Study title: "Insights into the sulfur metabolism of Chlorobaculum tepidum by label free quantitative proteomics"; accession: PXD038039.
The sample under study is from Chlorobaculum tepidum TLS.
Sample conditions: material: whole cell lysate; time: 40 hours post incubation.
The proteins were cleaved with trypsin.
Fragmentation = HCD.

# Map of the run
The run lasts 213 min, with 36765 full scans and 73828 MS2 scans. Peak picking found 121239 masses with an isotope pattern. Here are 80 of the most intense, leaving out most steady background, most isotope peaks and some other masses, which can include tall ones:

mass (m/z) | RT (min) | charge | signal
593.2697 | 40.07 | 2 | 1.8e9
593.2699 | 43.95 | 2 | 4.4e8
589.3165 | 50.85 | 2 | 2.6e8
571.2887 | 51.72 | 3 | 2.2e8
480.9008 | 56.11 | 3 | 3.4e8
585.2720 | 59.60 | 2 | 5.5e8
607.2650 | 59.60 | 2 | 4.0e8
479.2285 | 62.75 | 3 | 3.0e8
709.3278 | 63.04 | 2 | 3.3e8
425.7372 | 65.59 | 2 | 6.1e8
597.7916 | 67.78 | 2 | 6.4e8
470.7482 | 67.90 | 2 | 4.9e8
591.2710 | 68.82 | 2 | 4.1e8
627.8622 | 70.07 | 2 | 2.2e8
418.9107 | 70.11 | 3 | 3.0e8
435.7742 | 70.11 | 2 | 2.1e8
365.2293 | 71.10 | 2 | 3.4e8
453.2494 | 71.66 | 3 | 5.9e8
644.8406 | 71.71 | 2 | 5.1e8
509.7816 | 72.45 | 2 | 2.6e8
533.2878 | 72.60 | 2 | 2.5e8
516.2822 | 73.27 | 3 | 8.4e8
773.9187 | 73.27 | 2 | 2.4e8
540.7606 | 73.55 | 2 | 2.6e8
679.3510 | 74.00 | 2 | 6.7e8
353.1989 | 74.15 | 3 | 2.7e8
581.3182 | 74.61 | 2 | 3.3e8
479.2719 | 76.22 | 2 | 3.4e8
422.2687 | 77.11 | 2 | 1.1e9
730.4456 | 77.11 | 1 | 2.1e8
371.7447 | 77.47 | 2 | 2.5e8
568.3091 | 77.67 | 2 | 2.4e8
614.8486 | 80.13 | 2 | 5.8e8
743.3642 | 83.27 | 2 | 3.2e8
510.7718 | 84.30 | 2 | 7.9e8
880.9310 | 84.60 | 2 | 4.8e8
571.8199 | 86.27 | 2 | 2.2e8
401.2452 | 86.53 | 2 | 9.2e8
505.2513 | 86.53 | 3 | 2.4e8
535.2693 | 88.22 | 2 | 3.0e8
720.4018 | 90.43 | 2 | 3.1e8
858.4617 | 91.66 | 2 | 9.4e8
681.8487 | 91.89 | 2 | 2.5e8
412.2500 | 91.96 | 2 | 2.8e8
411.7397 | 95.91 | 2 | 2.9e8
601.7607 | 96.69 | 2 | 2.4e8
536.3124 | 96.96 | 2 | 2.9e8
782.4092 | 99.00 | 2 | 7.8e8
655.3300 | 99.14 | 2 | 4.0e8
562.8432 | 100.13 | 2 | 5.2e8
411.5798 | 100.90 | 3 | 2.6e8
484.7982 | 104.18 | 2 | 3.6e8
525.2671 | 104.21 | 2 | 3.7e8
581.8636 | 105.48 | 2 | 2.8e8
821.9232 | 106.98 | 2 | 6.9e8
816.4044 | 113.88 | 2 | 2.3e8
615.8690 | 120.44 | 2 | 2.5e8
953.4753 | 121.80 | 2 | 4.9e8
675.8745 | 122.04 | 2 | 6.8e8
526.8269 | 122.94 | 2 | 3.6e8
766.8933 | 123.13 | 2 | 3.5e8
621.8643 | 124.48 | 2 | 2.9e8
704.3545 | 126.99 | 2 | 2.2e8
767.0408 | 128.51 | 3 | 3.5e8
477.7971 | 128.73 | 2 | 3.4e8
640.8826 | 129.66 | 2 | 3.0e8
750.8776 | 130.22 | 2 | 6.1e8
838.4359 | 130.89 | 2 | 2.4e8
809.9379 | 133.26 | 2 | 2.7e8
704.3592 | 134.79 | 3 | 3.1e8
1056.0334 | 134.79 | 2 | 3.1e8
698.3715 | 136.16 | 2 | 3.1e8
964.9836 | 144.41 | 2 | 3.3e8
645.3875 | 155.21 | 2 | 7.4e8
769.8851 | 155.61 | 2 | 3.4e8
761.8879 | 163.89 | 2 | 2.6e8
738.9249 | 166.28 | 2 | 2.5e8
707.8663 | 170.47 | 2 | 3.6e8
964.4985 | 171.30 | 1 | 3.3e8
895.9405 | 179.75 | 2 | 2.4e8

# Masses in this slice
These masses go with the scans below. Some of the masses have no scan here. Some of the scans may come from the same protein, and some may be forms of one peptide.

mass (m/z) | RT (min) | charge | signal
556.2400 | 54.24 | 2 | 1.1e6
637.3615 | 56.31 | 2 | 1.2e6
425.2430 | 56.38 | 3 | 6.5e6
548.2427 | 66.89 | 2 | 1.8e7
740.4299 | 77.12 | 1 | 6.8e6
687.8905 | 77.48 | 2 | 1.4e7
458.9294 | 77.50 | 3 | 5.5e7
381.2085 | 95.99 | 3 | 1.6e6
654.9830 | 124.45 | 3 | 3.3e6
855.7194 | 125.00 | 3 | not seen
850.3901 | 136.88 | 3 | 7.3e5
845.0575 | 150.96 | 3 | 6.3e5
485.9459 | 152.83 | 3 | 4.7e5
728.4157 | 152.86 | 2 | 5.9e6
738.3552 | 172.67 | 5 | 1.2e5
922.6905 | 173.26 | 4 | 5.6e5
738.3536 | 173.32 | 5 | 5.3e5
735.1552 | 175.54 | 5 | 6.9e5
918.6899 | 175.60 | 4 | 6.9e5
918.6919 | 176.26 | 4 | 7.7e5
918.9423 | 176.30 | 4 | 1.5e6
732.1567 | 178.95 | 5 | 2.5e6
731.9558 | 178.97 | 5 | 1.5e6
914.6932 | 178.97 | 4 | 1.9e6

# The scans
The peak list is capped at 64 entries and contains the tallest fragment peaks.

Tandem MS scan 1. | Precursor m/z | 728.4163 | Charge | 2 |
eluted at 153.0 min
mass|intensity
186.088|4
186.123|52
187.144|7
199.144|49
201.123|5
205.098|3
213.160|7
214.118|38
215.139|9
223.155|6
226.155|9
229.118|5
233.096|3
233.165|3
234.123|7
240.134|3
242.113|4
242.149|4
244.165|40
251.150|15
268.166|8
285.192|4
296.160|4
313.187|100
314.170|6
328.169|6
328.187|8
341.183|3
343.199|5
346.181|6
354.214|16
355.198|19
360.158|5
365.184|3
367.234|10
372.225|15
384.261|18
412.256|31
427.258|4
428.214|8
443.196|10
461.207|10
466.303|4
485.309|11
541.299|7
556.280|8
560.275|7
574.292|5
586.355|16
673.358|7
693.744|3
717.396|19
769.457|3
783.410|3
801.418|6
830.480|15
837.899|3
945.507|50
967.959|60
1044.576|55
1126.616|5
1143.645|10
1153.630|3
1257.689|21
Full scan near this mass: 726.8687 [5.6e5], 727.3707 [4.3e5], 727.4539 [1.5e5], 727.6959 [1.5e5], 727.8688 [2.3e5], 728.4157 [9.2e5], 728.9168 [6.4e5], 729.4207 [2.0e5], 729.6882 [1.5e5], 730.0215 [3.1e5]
Interpreted peaks: y2 +PK 244.165, y3 +Q 372.225, y4 +L 485.309, y5 +T 586.355, y6 +M 717.396, y7 +L 830.480, y8 +D 945.507, y9 +V 1044.576, y10 +V 1143.645, y11 +N 1257.689, b2 +VV 199.144, b3 +N 313.187, b4 +V 412.256, y2-H2O 226.155, y3-H2O 354.214, y3-NH3 355.198, y10-NH3 1126.616, b3-NH3 296.160, a3 285.192, a4 384.261, internal VN-CO 186.123, internal TL-CO 187.144, internal DL-CO 201.123, internal VN 214.118, internal TL 215.139, internal DL 229.118, internal MT 233.096, internal LQ 242.149, internal VVD 314.170, internal LMT-H2O 328.169, internal VDL 328.187, internal TLQ 343.199, internal LMT 346.181, internal DLM 360.158, internal VVDL 427.258, internal NVVD 428.214, internal DLMT 461.207
Top hit: VVNVVDLMTLQPK (confident)
From: Probable phosphoketolase (CT1524, Q8KCA0)

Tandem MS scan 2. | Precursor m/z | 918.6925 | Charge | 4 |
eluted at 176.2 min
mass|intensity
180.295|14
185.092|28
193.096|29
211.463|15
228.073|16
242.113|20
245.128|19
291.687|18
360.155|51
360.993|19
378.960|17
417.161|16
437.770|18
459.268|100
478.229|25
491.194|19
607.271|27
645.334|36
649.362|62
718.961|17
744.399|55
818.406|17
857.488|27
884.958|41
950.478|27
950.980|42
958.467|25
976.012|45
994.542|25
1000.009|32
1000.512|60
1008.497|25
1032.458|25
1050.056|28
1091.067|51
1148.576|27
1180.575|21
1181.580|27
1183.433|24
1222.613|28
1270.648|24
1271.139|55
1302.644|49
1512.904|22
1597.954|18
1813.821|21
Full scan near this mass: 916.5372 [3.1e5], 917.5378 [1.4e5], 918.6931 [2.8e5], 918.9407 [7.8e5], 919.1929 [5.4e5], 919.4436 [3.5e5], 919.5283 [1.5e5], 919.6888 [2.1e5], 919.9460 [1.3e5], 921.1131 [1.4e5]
Interpreted peaks: y4 459.268, y6 +AD 645.334, y7 +V 744.399, y8 +L 857.488, y9 +H 994.542, y11^2+ +RF 649.362, y15^2+ 884.958, y16^2+ +M 950.478, y17^2+ +V 1000.009, y20^2+ +DM(+15.99)V 1180.575, y22^2+ +PF 1302.644, b4 478.229, b5 +E 607.271, y20-CH4SO^2+ 1148.576, a2 193.096, internal PFD 360.155, internal EEGT 417.161, y16^2+ isotope 950.980, y17^2+ isotope 1000.512
Top hit: GYKEEGTTTTPFDM(+15.99)VVMNELDRFHLVADVANR (probable)
From: Probable phosphoketolase (CT1524, Q8KCA0)

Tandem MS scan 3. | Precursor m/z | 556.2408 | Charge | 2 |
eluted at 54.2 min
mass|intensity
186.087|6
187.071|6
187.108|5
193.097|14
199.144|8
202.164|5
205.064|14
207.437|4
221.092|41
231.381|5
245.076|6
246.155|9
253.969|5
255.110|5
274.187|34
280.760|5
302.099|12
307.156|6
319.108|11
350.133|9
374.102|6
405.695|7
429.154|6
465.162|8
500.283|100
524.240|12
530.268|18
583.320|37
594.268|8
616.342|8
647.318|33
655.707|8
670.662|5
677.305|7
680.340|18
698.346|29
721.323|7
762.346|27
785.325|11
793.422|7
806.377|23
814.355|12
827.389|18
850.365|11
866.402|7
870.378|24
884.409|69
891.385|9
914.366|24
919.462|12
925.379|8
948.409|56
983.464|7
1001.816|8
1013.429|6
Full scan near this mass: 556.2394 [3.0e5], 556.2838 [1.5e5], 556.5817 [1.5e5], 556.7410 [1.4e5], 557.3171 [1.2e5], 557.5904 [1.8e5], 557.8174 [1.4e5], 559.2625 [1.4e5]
Interpreted peaks: y2 +VR 274.187, y4 +PE 500.283, y5 +M(+15.99) 647.318, y6 +D 762.346, y7 +E 891.385, y8 +G 948.409, b2 +YG 221.092, b3 +E 350.133, b4 +D 465.162, y5-CH4SO 583.320, y6-CH4SO 698.346, y7-CH4SO 827.389, y8-CH4SO 884.409, a2 193.097, precursor-CH4SO^2+ 524.240, internal GED 302.099
Top hit: YGEDM(+15.99)PEVR (confident)
From: Probable phosphoketolase (CT1524, Q8KCA0)

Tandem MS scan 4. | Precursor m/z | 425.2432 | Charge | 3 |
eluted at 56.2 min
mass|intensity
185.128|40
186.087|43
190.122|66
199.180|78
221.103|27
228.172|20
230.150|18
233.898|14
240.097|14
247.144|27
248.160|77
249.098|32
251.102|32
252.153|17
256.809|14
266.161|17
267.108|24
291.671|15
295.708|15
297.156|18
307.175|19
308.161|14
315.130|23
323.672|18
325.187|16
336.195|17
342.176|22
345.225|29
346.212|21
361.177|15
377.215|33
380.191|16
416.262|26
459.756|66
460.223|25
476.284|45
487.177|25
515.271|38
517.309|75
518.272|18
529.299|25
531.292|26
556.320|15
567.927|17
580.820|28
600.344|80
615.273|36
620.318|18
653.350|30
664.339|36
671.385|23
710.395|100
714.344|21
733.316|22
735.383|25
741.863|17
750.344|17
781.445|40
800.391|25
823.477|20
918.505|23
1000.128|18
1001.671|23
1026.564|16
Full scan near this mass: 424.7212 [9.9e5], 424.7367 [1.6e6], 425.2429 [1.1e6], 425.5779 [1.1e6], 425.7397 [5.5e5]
Interpreted peaks: y2 +TK 248.160, y5 +EYI 653.350, y6 +K 781.445, y7 +H 918.505, y7^2+ 459.756, y9^2+ +IE 580.820, b4^2+ 247.144, b8 1026.564, y2-H2O 230.150, y8-H2O^2+ 515.271, a2 199.180, internal IEH 380.191
Top hit: LIEHKEYITK (confident)
From: Probable phosphoketolase (CT1524, Q8KCA0)
Probably mixed in: LAM(+15.99)TAAVR, charge 2, m/z 424.74; its peaks: b2 185.128, y3 345.225, y4 416.262, y5 517.309, y7 735.383

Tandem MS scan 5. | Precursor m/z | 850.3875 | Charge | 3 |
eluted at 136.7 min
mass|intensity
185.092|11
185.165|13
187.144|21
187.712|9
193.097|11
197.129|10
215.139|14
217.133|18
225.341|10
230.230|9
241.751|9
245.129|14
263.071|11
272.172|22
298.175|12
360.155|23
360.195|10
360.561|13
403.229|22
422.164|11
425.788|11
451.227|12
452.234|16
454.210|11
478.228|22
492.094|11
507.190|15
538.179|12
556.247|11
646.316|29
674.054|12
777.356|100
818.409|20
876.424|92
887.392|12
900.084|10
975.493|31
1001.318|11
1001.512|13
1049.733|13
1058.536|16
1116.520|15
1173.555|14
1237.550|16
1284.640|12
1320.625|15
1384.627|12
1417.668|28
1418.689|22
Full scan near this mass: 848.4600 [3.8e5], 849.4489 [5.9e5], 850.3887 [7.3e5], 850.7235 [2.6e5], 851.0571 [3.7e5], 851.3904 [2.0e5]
Interpreted peaks: y3 +LDR 403.229, y5 +NE 646.316, y6 +M 777.356, y7 +V 876.424, y8 +V 975.493, y10 +DM(+15.99) 1237.550, y11 +F 1384.627, b4 478.228, y9-CH4SO 1058.536, y10-CH4SO 1173.555, y11-CH4SO 1320.625, a2 193.097, internal PFD 360.155, internal PFDM(+15.99) 507.190
Top hit: GYKEEGTTTTPFDM(+15.99)VVMNELDR (probable)
From: Probable phosphoketolase (CT1524, Q8KCA0)

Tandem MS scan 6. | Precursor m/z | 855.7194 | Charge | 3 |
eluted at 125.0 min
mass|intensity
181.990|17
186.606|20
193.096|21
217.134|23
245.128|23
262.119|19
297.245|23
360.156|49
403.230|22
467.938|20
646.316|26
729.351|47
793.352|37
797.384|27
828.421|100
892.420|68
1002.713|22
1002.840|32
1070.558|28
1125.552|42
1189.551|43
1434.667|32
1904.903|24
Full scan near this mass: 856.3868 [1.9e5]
Against scan 5, the neutral mass is about 16.00 Da heavier. Shared peaks include that scan's y3 and y5. Shifted by that mass: that scan's y6 to 793.352, y7 to 892.420.
Interpreted peaks: y3 +LDR 403.230, y5 +NE 646.316, y6 +M(+15.99) 793.352, y7 +V 892.420, y6-CH4SO 729.351, y7-CH4SO 828.421, y10-CH4SO 1189.551, a2 193.096, internal PFD 360.156
Top hit: GYKEEGTTTTPFDM(+15.99)VVM(+15.99)NELDR (possible)
From: Probable phosphoketolase (CT1524, Q8KCA0), if the peptide is right

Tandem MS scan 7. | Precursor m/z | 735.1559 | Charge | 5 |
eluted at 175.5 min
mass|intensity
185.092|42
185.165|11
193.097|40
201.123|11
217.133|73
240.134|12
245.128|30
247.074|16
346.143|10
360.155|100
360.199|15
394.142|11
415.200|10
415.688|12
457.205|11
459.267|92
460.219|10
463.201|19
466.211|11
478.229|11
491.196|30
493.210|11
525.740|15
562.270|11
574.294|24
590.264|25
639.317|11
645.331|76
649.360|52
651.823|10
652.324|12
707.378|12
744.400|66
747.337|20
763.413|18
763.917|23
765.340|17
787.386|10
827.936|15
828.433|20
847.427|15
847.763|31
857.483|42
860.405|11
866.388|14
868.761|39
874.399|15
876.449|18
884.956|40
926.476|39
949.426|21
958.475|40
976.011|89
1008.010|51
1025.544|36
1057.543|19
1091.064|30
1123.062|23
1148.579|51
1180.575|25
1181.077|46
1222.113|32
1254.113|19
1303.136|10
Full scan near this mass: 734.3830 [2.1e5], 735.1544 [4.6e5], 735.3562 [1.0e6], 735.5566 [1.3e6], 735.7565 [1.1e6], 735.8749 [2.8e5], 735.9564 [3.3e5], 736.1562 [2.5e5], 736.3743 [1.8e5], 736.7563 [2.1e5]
Same neutral mass as scan 2, in a different charge state. A modification may sit on another residue here, which would move the fragments between the two sites. Shared peaks include that scan's b4, y4, y6, y7, y8, y11^2+, y15^2+ and y20^2+.
Interpreted peaks: y3 +ANR 360.199, y4 +V 459.267, y5 +D 574.294, y6 +A 645.331, y7 +V 744.400, y8 +L 857.483, y11^2+ +RFH 649.360, y13^2+ +LD 763.413, y14^2+ +E 827.936, y15^2+ +N 884.956, y16^2+ +M(+15.99) 958.475, y16^3+ 639.317, y17^2+ +V 1008.010, y18^2+ +V 1057.543, y19^2+ +M 1123.062, y20^2+ +D 1180.575, y20^3+ 787.386, y21^2+ +F 1254.113, y22^3+ +P 868.761, b4 478.229, b7 +EGT 765.340, b8 +T 866.388, y15-NH3^2+ 876.449, y16-CH4SO^2+ 926.476, y17-CH4SO^2+ 976.011, y18-CH4SO^2+ 1025.544, y19-CH4SO^2+ 1091.064, y20-CH4SO^2+ 1148.579, y21-CH4SO^2+ 1222.113, b4-H2O 460.219, b7-H2O 747.337, b9-H2O 949.426, b10-H2O^2+ 525.740, a2 193.097, internal PF-CO 217.133, internal PF 245.128, internal DM 247.074, internal DMV 346.143, internal PFD 360.155, internal FDM 394.142, internal PFDM 491.196, internal FDMV 493.210, internal PFDMV 590.264, y13^2+ isotope 763.917, y14^2+ isotope 828.433, y20^2+ isotope 1181.077
Top hit: GYKEEGTTTTPFDMVVM(+15.99)NELDRFHLVADVANR (confident)
From: Probable phosphoketolase (CT1524, Q8KCA0)

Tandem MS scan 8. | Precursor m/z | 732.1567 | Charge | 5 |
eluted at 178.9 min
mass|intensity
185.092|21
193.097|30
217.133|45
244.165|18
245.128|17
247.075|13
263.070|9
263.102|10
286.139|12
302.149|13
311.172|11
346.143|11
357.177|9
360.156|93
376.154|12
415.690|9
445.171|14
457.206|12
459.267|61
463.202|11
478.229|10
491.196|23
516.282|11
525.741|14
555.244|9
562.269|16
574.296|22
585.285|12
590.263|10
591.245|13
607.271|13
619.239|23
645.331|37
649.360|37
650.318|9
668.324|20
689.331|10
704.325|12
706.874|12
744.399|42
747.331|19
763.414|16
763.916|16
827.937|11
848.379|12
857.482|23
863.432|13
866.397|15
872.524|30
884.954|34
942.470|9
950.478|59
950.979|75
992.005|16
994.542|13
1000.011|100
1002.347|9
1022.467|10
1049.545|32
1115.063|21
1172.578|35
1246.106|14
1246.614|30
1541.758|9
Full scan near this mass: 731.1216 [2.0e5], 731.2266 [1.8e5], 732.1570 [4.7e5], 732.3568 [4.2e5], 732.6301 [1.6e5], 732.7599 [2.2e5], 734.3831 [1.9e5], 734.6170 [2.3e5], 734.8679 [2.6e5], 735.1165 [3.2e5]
Interpreted peaks: y4 459.267, y5 +D 574.296, y6 +A 645.331, y7 +V 744.399, y8 +L 857.482, y9 +H 994.542, y11^2+ +RF 649.360, y12^2+ +D 706.874, y13^2+ +L 763.414, y14^2+ +E 827.937, y15^2+ +N 884.954, y16^2+ +M 950.478, y17^2+ +V 1000.011, y18^2+ +V 1049.545, y19^2+ +M 1115.063, y20^2+ +D 1172.578, y21^2+ +F 1246.106, y22^3+ +P 863.432, b4 478.229, b5 +E 607.271, b7-H2O 747.331, b8-H2O 848.379, b10-H2O^2+ 525.741, a2 193.097, internal PF-CO 217.133, internal PF 245.128, internal DM 247.075, internal FD 263.102, internal VAD 286.139, internal DMV 346.143, internal NEL 357.177, internal PFD 360.156, internal PFDM 491.196, internal PFDMV 590.263, internal PFDMVV 689.331, y13^2+ isotope 763.916, y16^2+ isotope 950.979, y21^2+ isotope 1246.614
Top hit: GYKEEGTTTTPFDMVVMNELDRFHLVADVANR with an M+1 precursor (confident)
From: Probable phosphoketolase (CT1524, Q8KCA0)

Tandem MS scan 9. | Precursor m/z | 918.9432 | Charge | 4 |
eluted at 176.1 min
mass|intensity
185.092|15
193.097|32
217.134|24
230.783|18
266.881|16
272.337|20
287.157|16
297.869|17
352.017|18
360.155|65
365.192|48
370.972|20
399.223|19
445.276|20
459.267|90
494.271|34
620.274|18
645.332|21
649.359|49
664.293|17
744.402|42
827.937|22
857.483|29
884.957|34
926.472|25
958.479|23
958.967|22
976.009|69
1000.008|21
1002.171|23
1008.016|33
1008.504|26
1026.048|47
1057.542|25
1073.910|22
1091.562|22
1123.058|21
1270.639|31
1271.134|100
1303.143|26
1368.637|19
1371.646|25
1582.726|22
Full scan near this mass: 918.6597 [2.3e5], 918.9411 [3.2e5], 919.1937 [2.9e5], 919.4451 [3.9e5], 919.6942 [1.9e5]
Interpreted peaks: y4 459.267, y6 +AD 645.332, y7 +V 744.402, y8 +L 857.483, y11^2+ +RFH 649.359, y14^2+ +ELD 827.937, y15^2+ +N 884.957, y16^2+ +M(+15.99) 958.479, y17^2+ +V 1008.016, y18^2+ +V 1057.542, y19^2+ +M 1123.058, b6 664.293, y16-CH4SO^2+ 926.472, y17-CH4SO^2+ 976.009, a2 193.097, internal PFD 360.155, internal LVAD 399.223
Top hit: GYKEEGTTTTPFDMVVM(+15.99)NELDRFHLVADVANR with an M+1 precursor (probable)
From: Probable phosphoketolase (CT1524, Q8KCA0)

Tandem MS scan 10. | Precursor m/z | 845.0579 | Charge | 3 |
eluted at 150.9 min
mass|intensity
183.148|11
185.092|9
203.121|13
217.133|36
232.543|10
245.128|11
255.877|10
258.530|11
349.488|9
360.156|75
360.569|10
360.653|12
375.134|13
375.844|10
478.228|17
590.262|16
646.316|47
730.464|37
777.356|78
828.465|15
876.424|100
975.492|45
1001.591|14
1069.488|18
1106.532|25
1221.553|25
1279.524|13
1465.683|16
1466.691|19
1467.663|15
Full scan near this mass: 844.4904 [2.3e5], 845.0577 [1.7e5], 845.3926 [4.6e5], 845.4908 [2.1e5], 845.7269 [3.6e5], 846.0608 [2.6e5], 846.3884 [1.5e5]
Compared with scan 5, this peptide measures about 15.99 Da lighter. Shared peaks include that scan's b4, y5, y6, y7 and y8. Shifted by that mass: scan 5's y10 to 1221.553.
Interpreted peaks: y5 646.316, y6 +M 777.356, y7 +V 876.424, y8 +V 975.492, y9 +M 1106.532, y10 +D 1221.553, y12 +PF 1465.683, b4 478.228, internal PF-CO 217.133, internal PF 245.128, internal PFD 360.156, internal MNE 375.134, internal PFDMV 590.262, y12 isotope 1466.691
Top hit: GYKEEGTTTTPFDMVVMNELDR (probable)
From: Probable phosphoketolase (CT1524, Q8KCA0)

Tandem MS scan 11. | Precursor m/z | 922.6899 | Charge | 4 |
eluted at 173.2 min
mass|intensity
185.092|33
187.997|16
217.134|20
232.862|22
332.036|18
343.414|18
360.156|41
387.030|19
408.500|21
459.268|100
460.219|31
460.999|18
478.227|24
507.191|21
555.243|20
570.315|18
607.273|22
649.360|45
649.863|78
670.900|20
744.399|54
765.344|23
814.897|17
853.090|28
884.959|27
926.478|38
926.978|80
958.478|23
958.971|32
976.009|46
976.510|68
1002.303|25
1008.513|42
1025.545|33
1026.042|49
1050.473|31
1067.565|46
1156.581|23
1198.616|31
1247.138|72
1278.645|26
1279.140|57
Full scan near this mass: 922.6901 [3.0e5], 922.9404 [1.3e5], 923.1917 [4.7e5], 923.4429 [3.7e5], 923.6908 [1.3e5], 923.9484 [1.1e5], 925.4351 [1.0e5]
Against scan 7, this peptide measures about 15.99 Da heavier. Recurring here: that scan's b4, b7, y4, y7, y11^2+, y15^2+ and y16^2+.
Interpreted peaks: y4 459.268, y7 +VAD 744.399, y11^2+ 649.360, y15^2+ 884.959, y16^2+ +M(+15.99) 958.478, b4 478.227, b5 +E 607.273, b7 +GT 765.344, y16-CH4SO^2+ 926.478, b4-H2O 460.219, b10-H2O 1050.473, internal PFD 360.156, internal PFDM(+15.99) 507.191, y16-CH4SO^2+ isotope 926.978
Top hit: GYKEEGTTTTPFDM(+15.99)VVM(+15.99)NELDRFHLVADVANR (probable)
From: Probable phosphoketolase (CT1524, Q8KCA0)

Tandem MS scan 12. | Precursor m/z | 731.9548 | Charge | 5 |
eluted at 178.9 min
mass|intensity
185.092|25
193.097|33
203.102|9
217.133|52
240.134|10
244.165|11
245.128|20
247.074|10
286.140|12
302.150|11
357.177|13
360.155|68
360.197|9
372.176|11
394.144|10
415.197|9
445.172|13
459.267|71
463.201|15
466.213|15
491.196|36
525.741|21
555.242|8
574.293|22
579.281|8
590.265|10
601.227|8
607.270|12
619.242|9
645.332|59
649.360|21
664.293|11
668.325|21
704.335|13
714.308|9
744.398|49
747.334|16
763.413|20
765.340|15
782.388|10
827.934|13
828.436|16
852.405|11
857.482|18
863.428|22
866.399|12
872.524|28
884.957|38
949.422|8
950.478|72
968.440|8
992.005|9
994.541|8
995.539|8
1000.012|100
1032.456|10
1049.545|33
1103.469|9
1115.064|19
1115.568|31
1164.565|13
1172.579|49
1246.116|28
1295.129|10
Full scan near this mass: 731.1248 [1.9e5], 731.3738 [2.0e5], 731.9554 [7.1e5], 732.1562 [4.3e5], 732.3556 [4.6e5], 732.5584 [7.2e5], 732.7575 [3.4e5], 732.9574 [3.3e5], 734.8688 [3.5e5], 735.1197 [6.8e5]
Compared with scan 2, this peptide measures about 16.00 Da lighter. Shared peaks include that scan's y6, y7, y8, y9, y11^2+, y15^2+, y16^2+ and y17^2+. Moved by the same mass, divided by the ion's charge: that scan's y20^2+ to 1172.579.
Interpreted peaks: y3 +ANR 360.197, y4 +V 459.267, y5 +D 574.293, y6 +A 645.332, y7 +V 744.398, y8 +L 857.482, y9 +H 994.541, y11^2+ +RF 649.360, y13^2+ +LD 763.413, y14^2+ +E 827.934, y15^2+ +N 884.957, y16^2+ +M 950.478, y17^2+ +V 1000.012, y18^2+ +V 1049.545, y19^2+ +M 1115.064, y20^2+ +D 1172.579, y21^2+ +F 1246.116, y22^3+ +P 863.428, b5 607.270, b6 +G 664.293, b7 +T 765.340, b7-H2O 747.334, b9-H2O 949.422, b10-H2O^2+ 525.741, a2 193.097, internal TT-H2O 185.092, internal TT 203.102, internal PF-CO 217.133, internal PF 245.128, internal DM 247.074, internal VAD 286.140, internal NEL 357.177, internal PFD 360.155, internal FDM 394.144, internal PFDM 491.196, internal PFDMV 590.265, y14^2+ isotope 828.436, y9 isotope 995.539, y19^2+ isotope 1115.568
Top hit: GYKEEGTTTTPFDMVVMNELDRFHLVADVANR (confident)
From: Probable phosphoketolase (CT1524, Q8KCA0)

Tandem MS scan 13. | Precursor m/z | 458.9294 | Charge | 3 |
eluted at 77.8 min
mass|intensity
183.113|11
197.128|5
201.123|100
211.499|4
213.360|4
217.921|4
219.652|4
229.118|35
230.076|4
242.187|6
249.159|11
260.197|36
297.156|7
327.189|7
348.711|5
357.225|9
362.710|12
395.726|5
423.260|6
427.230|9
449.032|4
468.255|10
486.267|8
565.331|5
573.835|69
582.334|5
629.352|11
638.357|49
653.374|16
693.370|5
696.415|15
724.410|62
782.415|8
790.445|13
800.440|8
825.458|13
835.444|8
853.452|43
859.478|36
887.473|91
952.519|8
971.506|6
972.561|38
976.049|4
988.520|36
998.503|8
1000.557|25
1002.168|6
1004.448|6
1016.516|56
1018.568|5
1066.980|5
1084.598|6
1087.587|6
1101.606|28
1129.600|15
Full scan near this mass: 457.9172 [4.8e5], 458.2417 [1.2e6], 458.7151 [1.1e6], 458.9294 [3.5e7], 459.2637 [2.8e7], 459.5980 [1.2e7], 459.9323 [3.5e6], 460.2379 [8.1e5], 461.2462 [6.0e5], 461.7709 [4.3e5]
Interpreted peaks: y2 +IK 260.197, y3 +Y 423.260, y5 +AA 565.331, y7 +PQ 790.445, y7^2+ 395.726, y10^2+ +SLR 573.835, y11^2+ +E 638.357, b2 +VE 229.118, b9 952.519, y2-H2O 242.187, y11-H2O^2+ 629.352, b9-NH3^2+ 468.255, a2 201.123, internal PQA 297.156, internal SLR 357.225, internal ESLR 486.267
Top hit: VESLRPQAAYIK (confident)
From: Probable phosphoketolase (CT1524, Q8KCA0)

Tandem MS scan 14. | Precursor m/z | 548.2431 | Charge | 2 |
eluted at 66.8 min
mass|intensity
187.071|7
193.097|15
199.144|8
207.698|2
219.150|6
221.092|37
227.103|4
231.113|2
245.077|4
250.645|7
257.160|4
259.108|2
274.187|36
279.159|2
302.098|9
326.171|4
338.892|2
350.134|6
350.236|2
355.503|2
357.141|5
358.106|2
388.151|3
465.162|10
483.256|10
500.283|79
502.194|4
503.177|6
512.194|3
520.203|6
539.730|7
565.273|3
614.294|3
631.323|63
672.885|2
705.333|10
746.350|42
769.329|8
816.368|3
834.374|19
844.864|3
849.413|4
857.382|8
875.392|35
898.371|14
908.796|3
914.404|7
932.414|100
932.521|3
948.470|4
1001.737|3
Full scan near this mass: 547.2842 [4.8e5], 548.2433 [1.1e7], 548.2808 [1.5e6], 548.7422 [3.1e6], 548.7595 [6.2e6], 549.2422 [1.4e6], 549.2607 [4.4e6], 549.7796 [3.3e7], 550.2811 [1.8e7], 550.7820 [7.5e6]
Against scan 3, this peptide measures about 16.00 Da lighter. Shared peaks include that scan's b2, b3, b4, y2 and y4. Moved by the same mass: scan 3's y5 to 631.323, y6 to 746.350, y7 to 875.392, y8 to 932.414.
Interpreted peaks: y2 +VR 274.187, y4 +PE 500.283, y4^2+ 250.645, y5 +M 631.323, y6 +D 746.350, y7 +E 875.392, y8 +G 932.414, b2 +YG 221.092, b3 +E 350.134, b4 +D 465.162, y2-NH3 257.160, y4-NH3 483.256, y5-NH3 614.294, y7-H2O 857.382, y8-H2O 914.404, a2 193.097, precursor-NH3^2+ 539.730, internal GE 187.071, internal PE 227.103, internal ED 245.077, internal GED 302.098, internal PEV 326.171
Top hit: YGEDMPEVR (confident)
From: Probable phosphoketolase (CT1524, Q8KCA0)

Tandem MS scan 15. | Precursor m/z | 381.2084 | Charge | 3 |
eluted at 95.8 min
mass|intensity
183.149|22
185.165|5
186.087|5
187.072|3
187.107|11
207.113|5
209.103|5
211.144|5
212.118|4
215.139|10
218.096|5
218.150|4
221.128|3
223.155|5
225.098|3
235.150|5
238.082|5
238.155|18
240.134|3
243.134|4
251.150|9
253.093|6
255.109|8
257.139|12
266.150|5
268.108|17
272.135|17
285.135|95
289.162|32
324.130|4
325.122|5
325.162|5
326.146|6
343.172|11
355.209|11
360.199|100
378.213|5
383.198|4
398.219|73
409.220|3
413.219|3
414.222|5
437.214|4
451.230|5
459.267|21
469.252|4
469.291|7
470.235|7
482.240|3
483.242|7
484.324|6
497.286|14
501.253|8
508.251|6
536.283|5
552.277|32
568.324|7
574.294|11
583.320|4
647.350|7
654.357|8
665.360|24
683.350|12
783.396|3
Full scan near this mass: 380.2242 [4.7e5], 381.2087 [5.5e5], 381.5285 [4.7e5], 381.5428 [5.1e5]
Against scan 12, this peptide measures about 2514.13 Da lighter. Recurring here: that scan's y3, y4 and y5.
Interpreted peaks: y2 +NR 289.162, y3 +A 360.199, y4 +V 459.267, y5 +D 574.294, b2 +FH 285.135, b3 +L 398.219, b4 +V 497.286, b5 +A 568.324, b6 +D 683.350, y2-NH3 272.135, y3-NH3 343.172, a2 257.139, a4 469.291, internal AN 186.087, internal AD 187.072, internal HL-CO 223.155, internal HL 251.150
Top hit: FHLVADVANR (confident)
From: Probable phosphoketolase (CT1524, Q8KCA0)
Probably mixed in: NMLEALDHAK, charge 3, m/z 381.19; its peaks: y2 218.150, y3 355.209, y4 470.235, y5 583.320, y6 654.357, y7 783.396

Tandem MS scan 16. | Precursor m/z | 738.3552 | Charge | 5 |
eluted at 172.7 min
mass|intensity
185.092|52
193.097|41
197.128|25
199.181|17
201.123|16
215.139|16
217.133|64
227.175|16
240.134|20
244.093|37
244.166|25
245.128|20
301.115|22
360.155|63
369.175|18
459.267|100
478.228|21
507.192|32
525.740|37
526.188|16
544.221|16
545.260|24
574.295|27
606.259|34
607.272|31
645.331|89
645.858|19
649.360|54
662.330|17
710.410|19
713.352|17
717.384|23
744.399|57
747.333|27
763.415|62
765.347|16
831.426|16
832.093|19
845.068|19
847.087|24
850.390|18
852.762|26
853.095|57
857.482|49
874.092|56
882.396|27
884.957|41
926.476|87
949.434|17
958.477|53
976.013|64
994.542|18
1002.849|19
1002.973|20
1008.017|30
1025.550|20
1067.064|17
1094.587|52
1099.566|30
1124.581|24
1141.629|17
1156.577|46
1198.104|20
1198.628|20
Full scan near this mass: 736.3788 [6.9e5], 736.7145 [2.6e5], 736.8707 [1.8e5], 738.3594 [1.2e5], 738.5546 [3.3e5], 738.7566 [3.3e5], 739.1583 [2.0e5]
The same neutral mass as scan 11, in a different charge state. Shared peaks include that scan's b4, b5, b7, y4, y7, y11^2+, y15^2+ and y16^2+.
Interpreted peaks: y4 459.267, y5 +D 574.295, y6 +A 645.331, y7 +V 744.399, y8 +L 857.482, y9 +H 994.542, y11^2+ +RF 649.360, y13^2+ +LD 763.415, y15^2+ +NE 884.957, y16^2+ +M(+15.99) 958.477, y17^2+ +V 1008.017, y22^3+ 874.092, b4 478.228, b5 +E 607.272, b7 +GT 765.347, y10-NH3 1124.581, y16-CH4SO^2+ 926.476, y17-CH4SO^2+ 976.013, b7-H2O 747.333, b9-H2O 949.434, b10-H2O^2+ 525.740, a2 193.097, internal PF-CO 217.133, internal NE 244.093, internal PF 245.128, internal PFD 360.155, internal PFDM(+15.99) 507.192, internal PFDM(+15.99)V 606.259
Top hit: GYKEEGTTTTPFDM(+15.99)VVM(+15.99)NELDRFHLVADVANR (confident)
From: Probable phosphoketolase (CT1524, Q8KCA0)

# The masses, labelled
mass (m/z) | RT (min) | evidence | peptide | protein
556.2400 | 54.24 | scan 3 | YGEDM(+15.99)PEVR | CT1524
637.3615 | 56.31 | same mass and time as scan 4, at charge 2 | LIEHKEYITK | CT1524
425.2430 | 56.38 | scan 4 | LIEHKEYITK | CT1524
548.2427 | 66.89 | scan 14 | YGEDMPEVR | CT1524
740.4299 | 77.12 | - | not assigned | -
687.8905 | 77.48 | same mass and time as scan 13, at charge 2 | VESLRPQAAYIK | CT1524
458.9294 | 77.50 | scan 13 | VESLRPQAAYIK | CT1524
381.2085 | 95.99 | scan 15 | FHLVADVANR | CT1524
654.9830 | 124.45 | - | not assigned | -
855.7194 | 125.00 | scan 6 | GYKEEGTTTTPFDM(+15.99)VVM(+15.99)NELDR (uncertain) | CT1524, if the peptide is right
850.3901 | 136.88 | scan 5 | GYKEEGTTTTPFDM(+15.99)VVMNELDR | CT1524
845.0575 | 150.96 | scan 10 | GYKEEGTTTTPFDMVVMNELDR | CT1524
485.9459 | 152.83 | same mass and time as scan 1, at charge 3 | VVNVVDLMTLQPK | CT1524
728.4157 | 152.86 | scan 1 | VVNVVDLMTLQPK | CT1524
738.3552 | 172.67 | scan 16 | GYKEEGTTTTPFDM(+15.99)VVM(+15.99)NELDRFHLVADVANR | CT1524
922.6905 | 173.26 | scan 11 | GYKEEGTTTTPFDM(+15.99)VVM(+15.99)NELDRFHLVADVANR | CT1524
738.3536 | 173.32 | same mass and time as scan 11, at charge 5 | GYKEEGTTTTPFDM(+15.99)VVM(+15.99)NELDRFHLVADVANR | CT1524
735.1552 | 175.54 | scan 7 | GYKEEGTTTTPFDMVVM(+15.99)NELDRFHLVADVANR | CT1524
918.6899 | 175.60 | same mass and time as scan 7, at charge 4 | GYKEEGTTTTPFDMVVM(+15.99)NELDRFHLVADVANR | CT1524
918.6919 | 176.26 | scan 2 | GYKEEGTTTTPFDM(+15.99)VVMNELDRFHLVADVANR | CT1524
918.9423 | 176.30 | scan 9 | GYKEEGTTTTPFDMVVM(+15.99)NELDRFHLVADVANR with an M+1 precursor | CT1524
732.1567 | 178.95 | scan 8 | GYKEEGTTTTPFDMVVMNELDRFHLVADVANR with an M+1 precursor | CT1524
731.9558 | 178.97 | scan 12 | GYKEEGTTTTPFDMVVMNELDRFHLVADVANR | CT1524
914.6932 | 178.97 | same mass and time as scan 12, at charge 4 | GYKEEGTTTTPFDMVVMNELDRFHLVADVANR | CT1524

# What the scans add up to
- Scans 1, 2, 3, 4, 5, 7, 8, 9, 10, 11, 12, 13, 14, 15 and 16: 7 peptides of Probable phosphoketolase (CT1524, Q8KCA0). These scans cover residues 655-667, 717-760 and 767-785 of its 791 residues. Scan 6 may belong here too.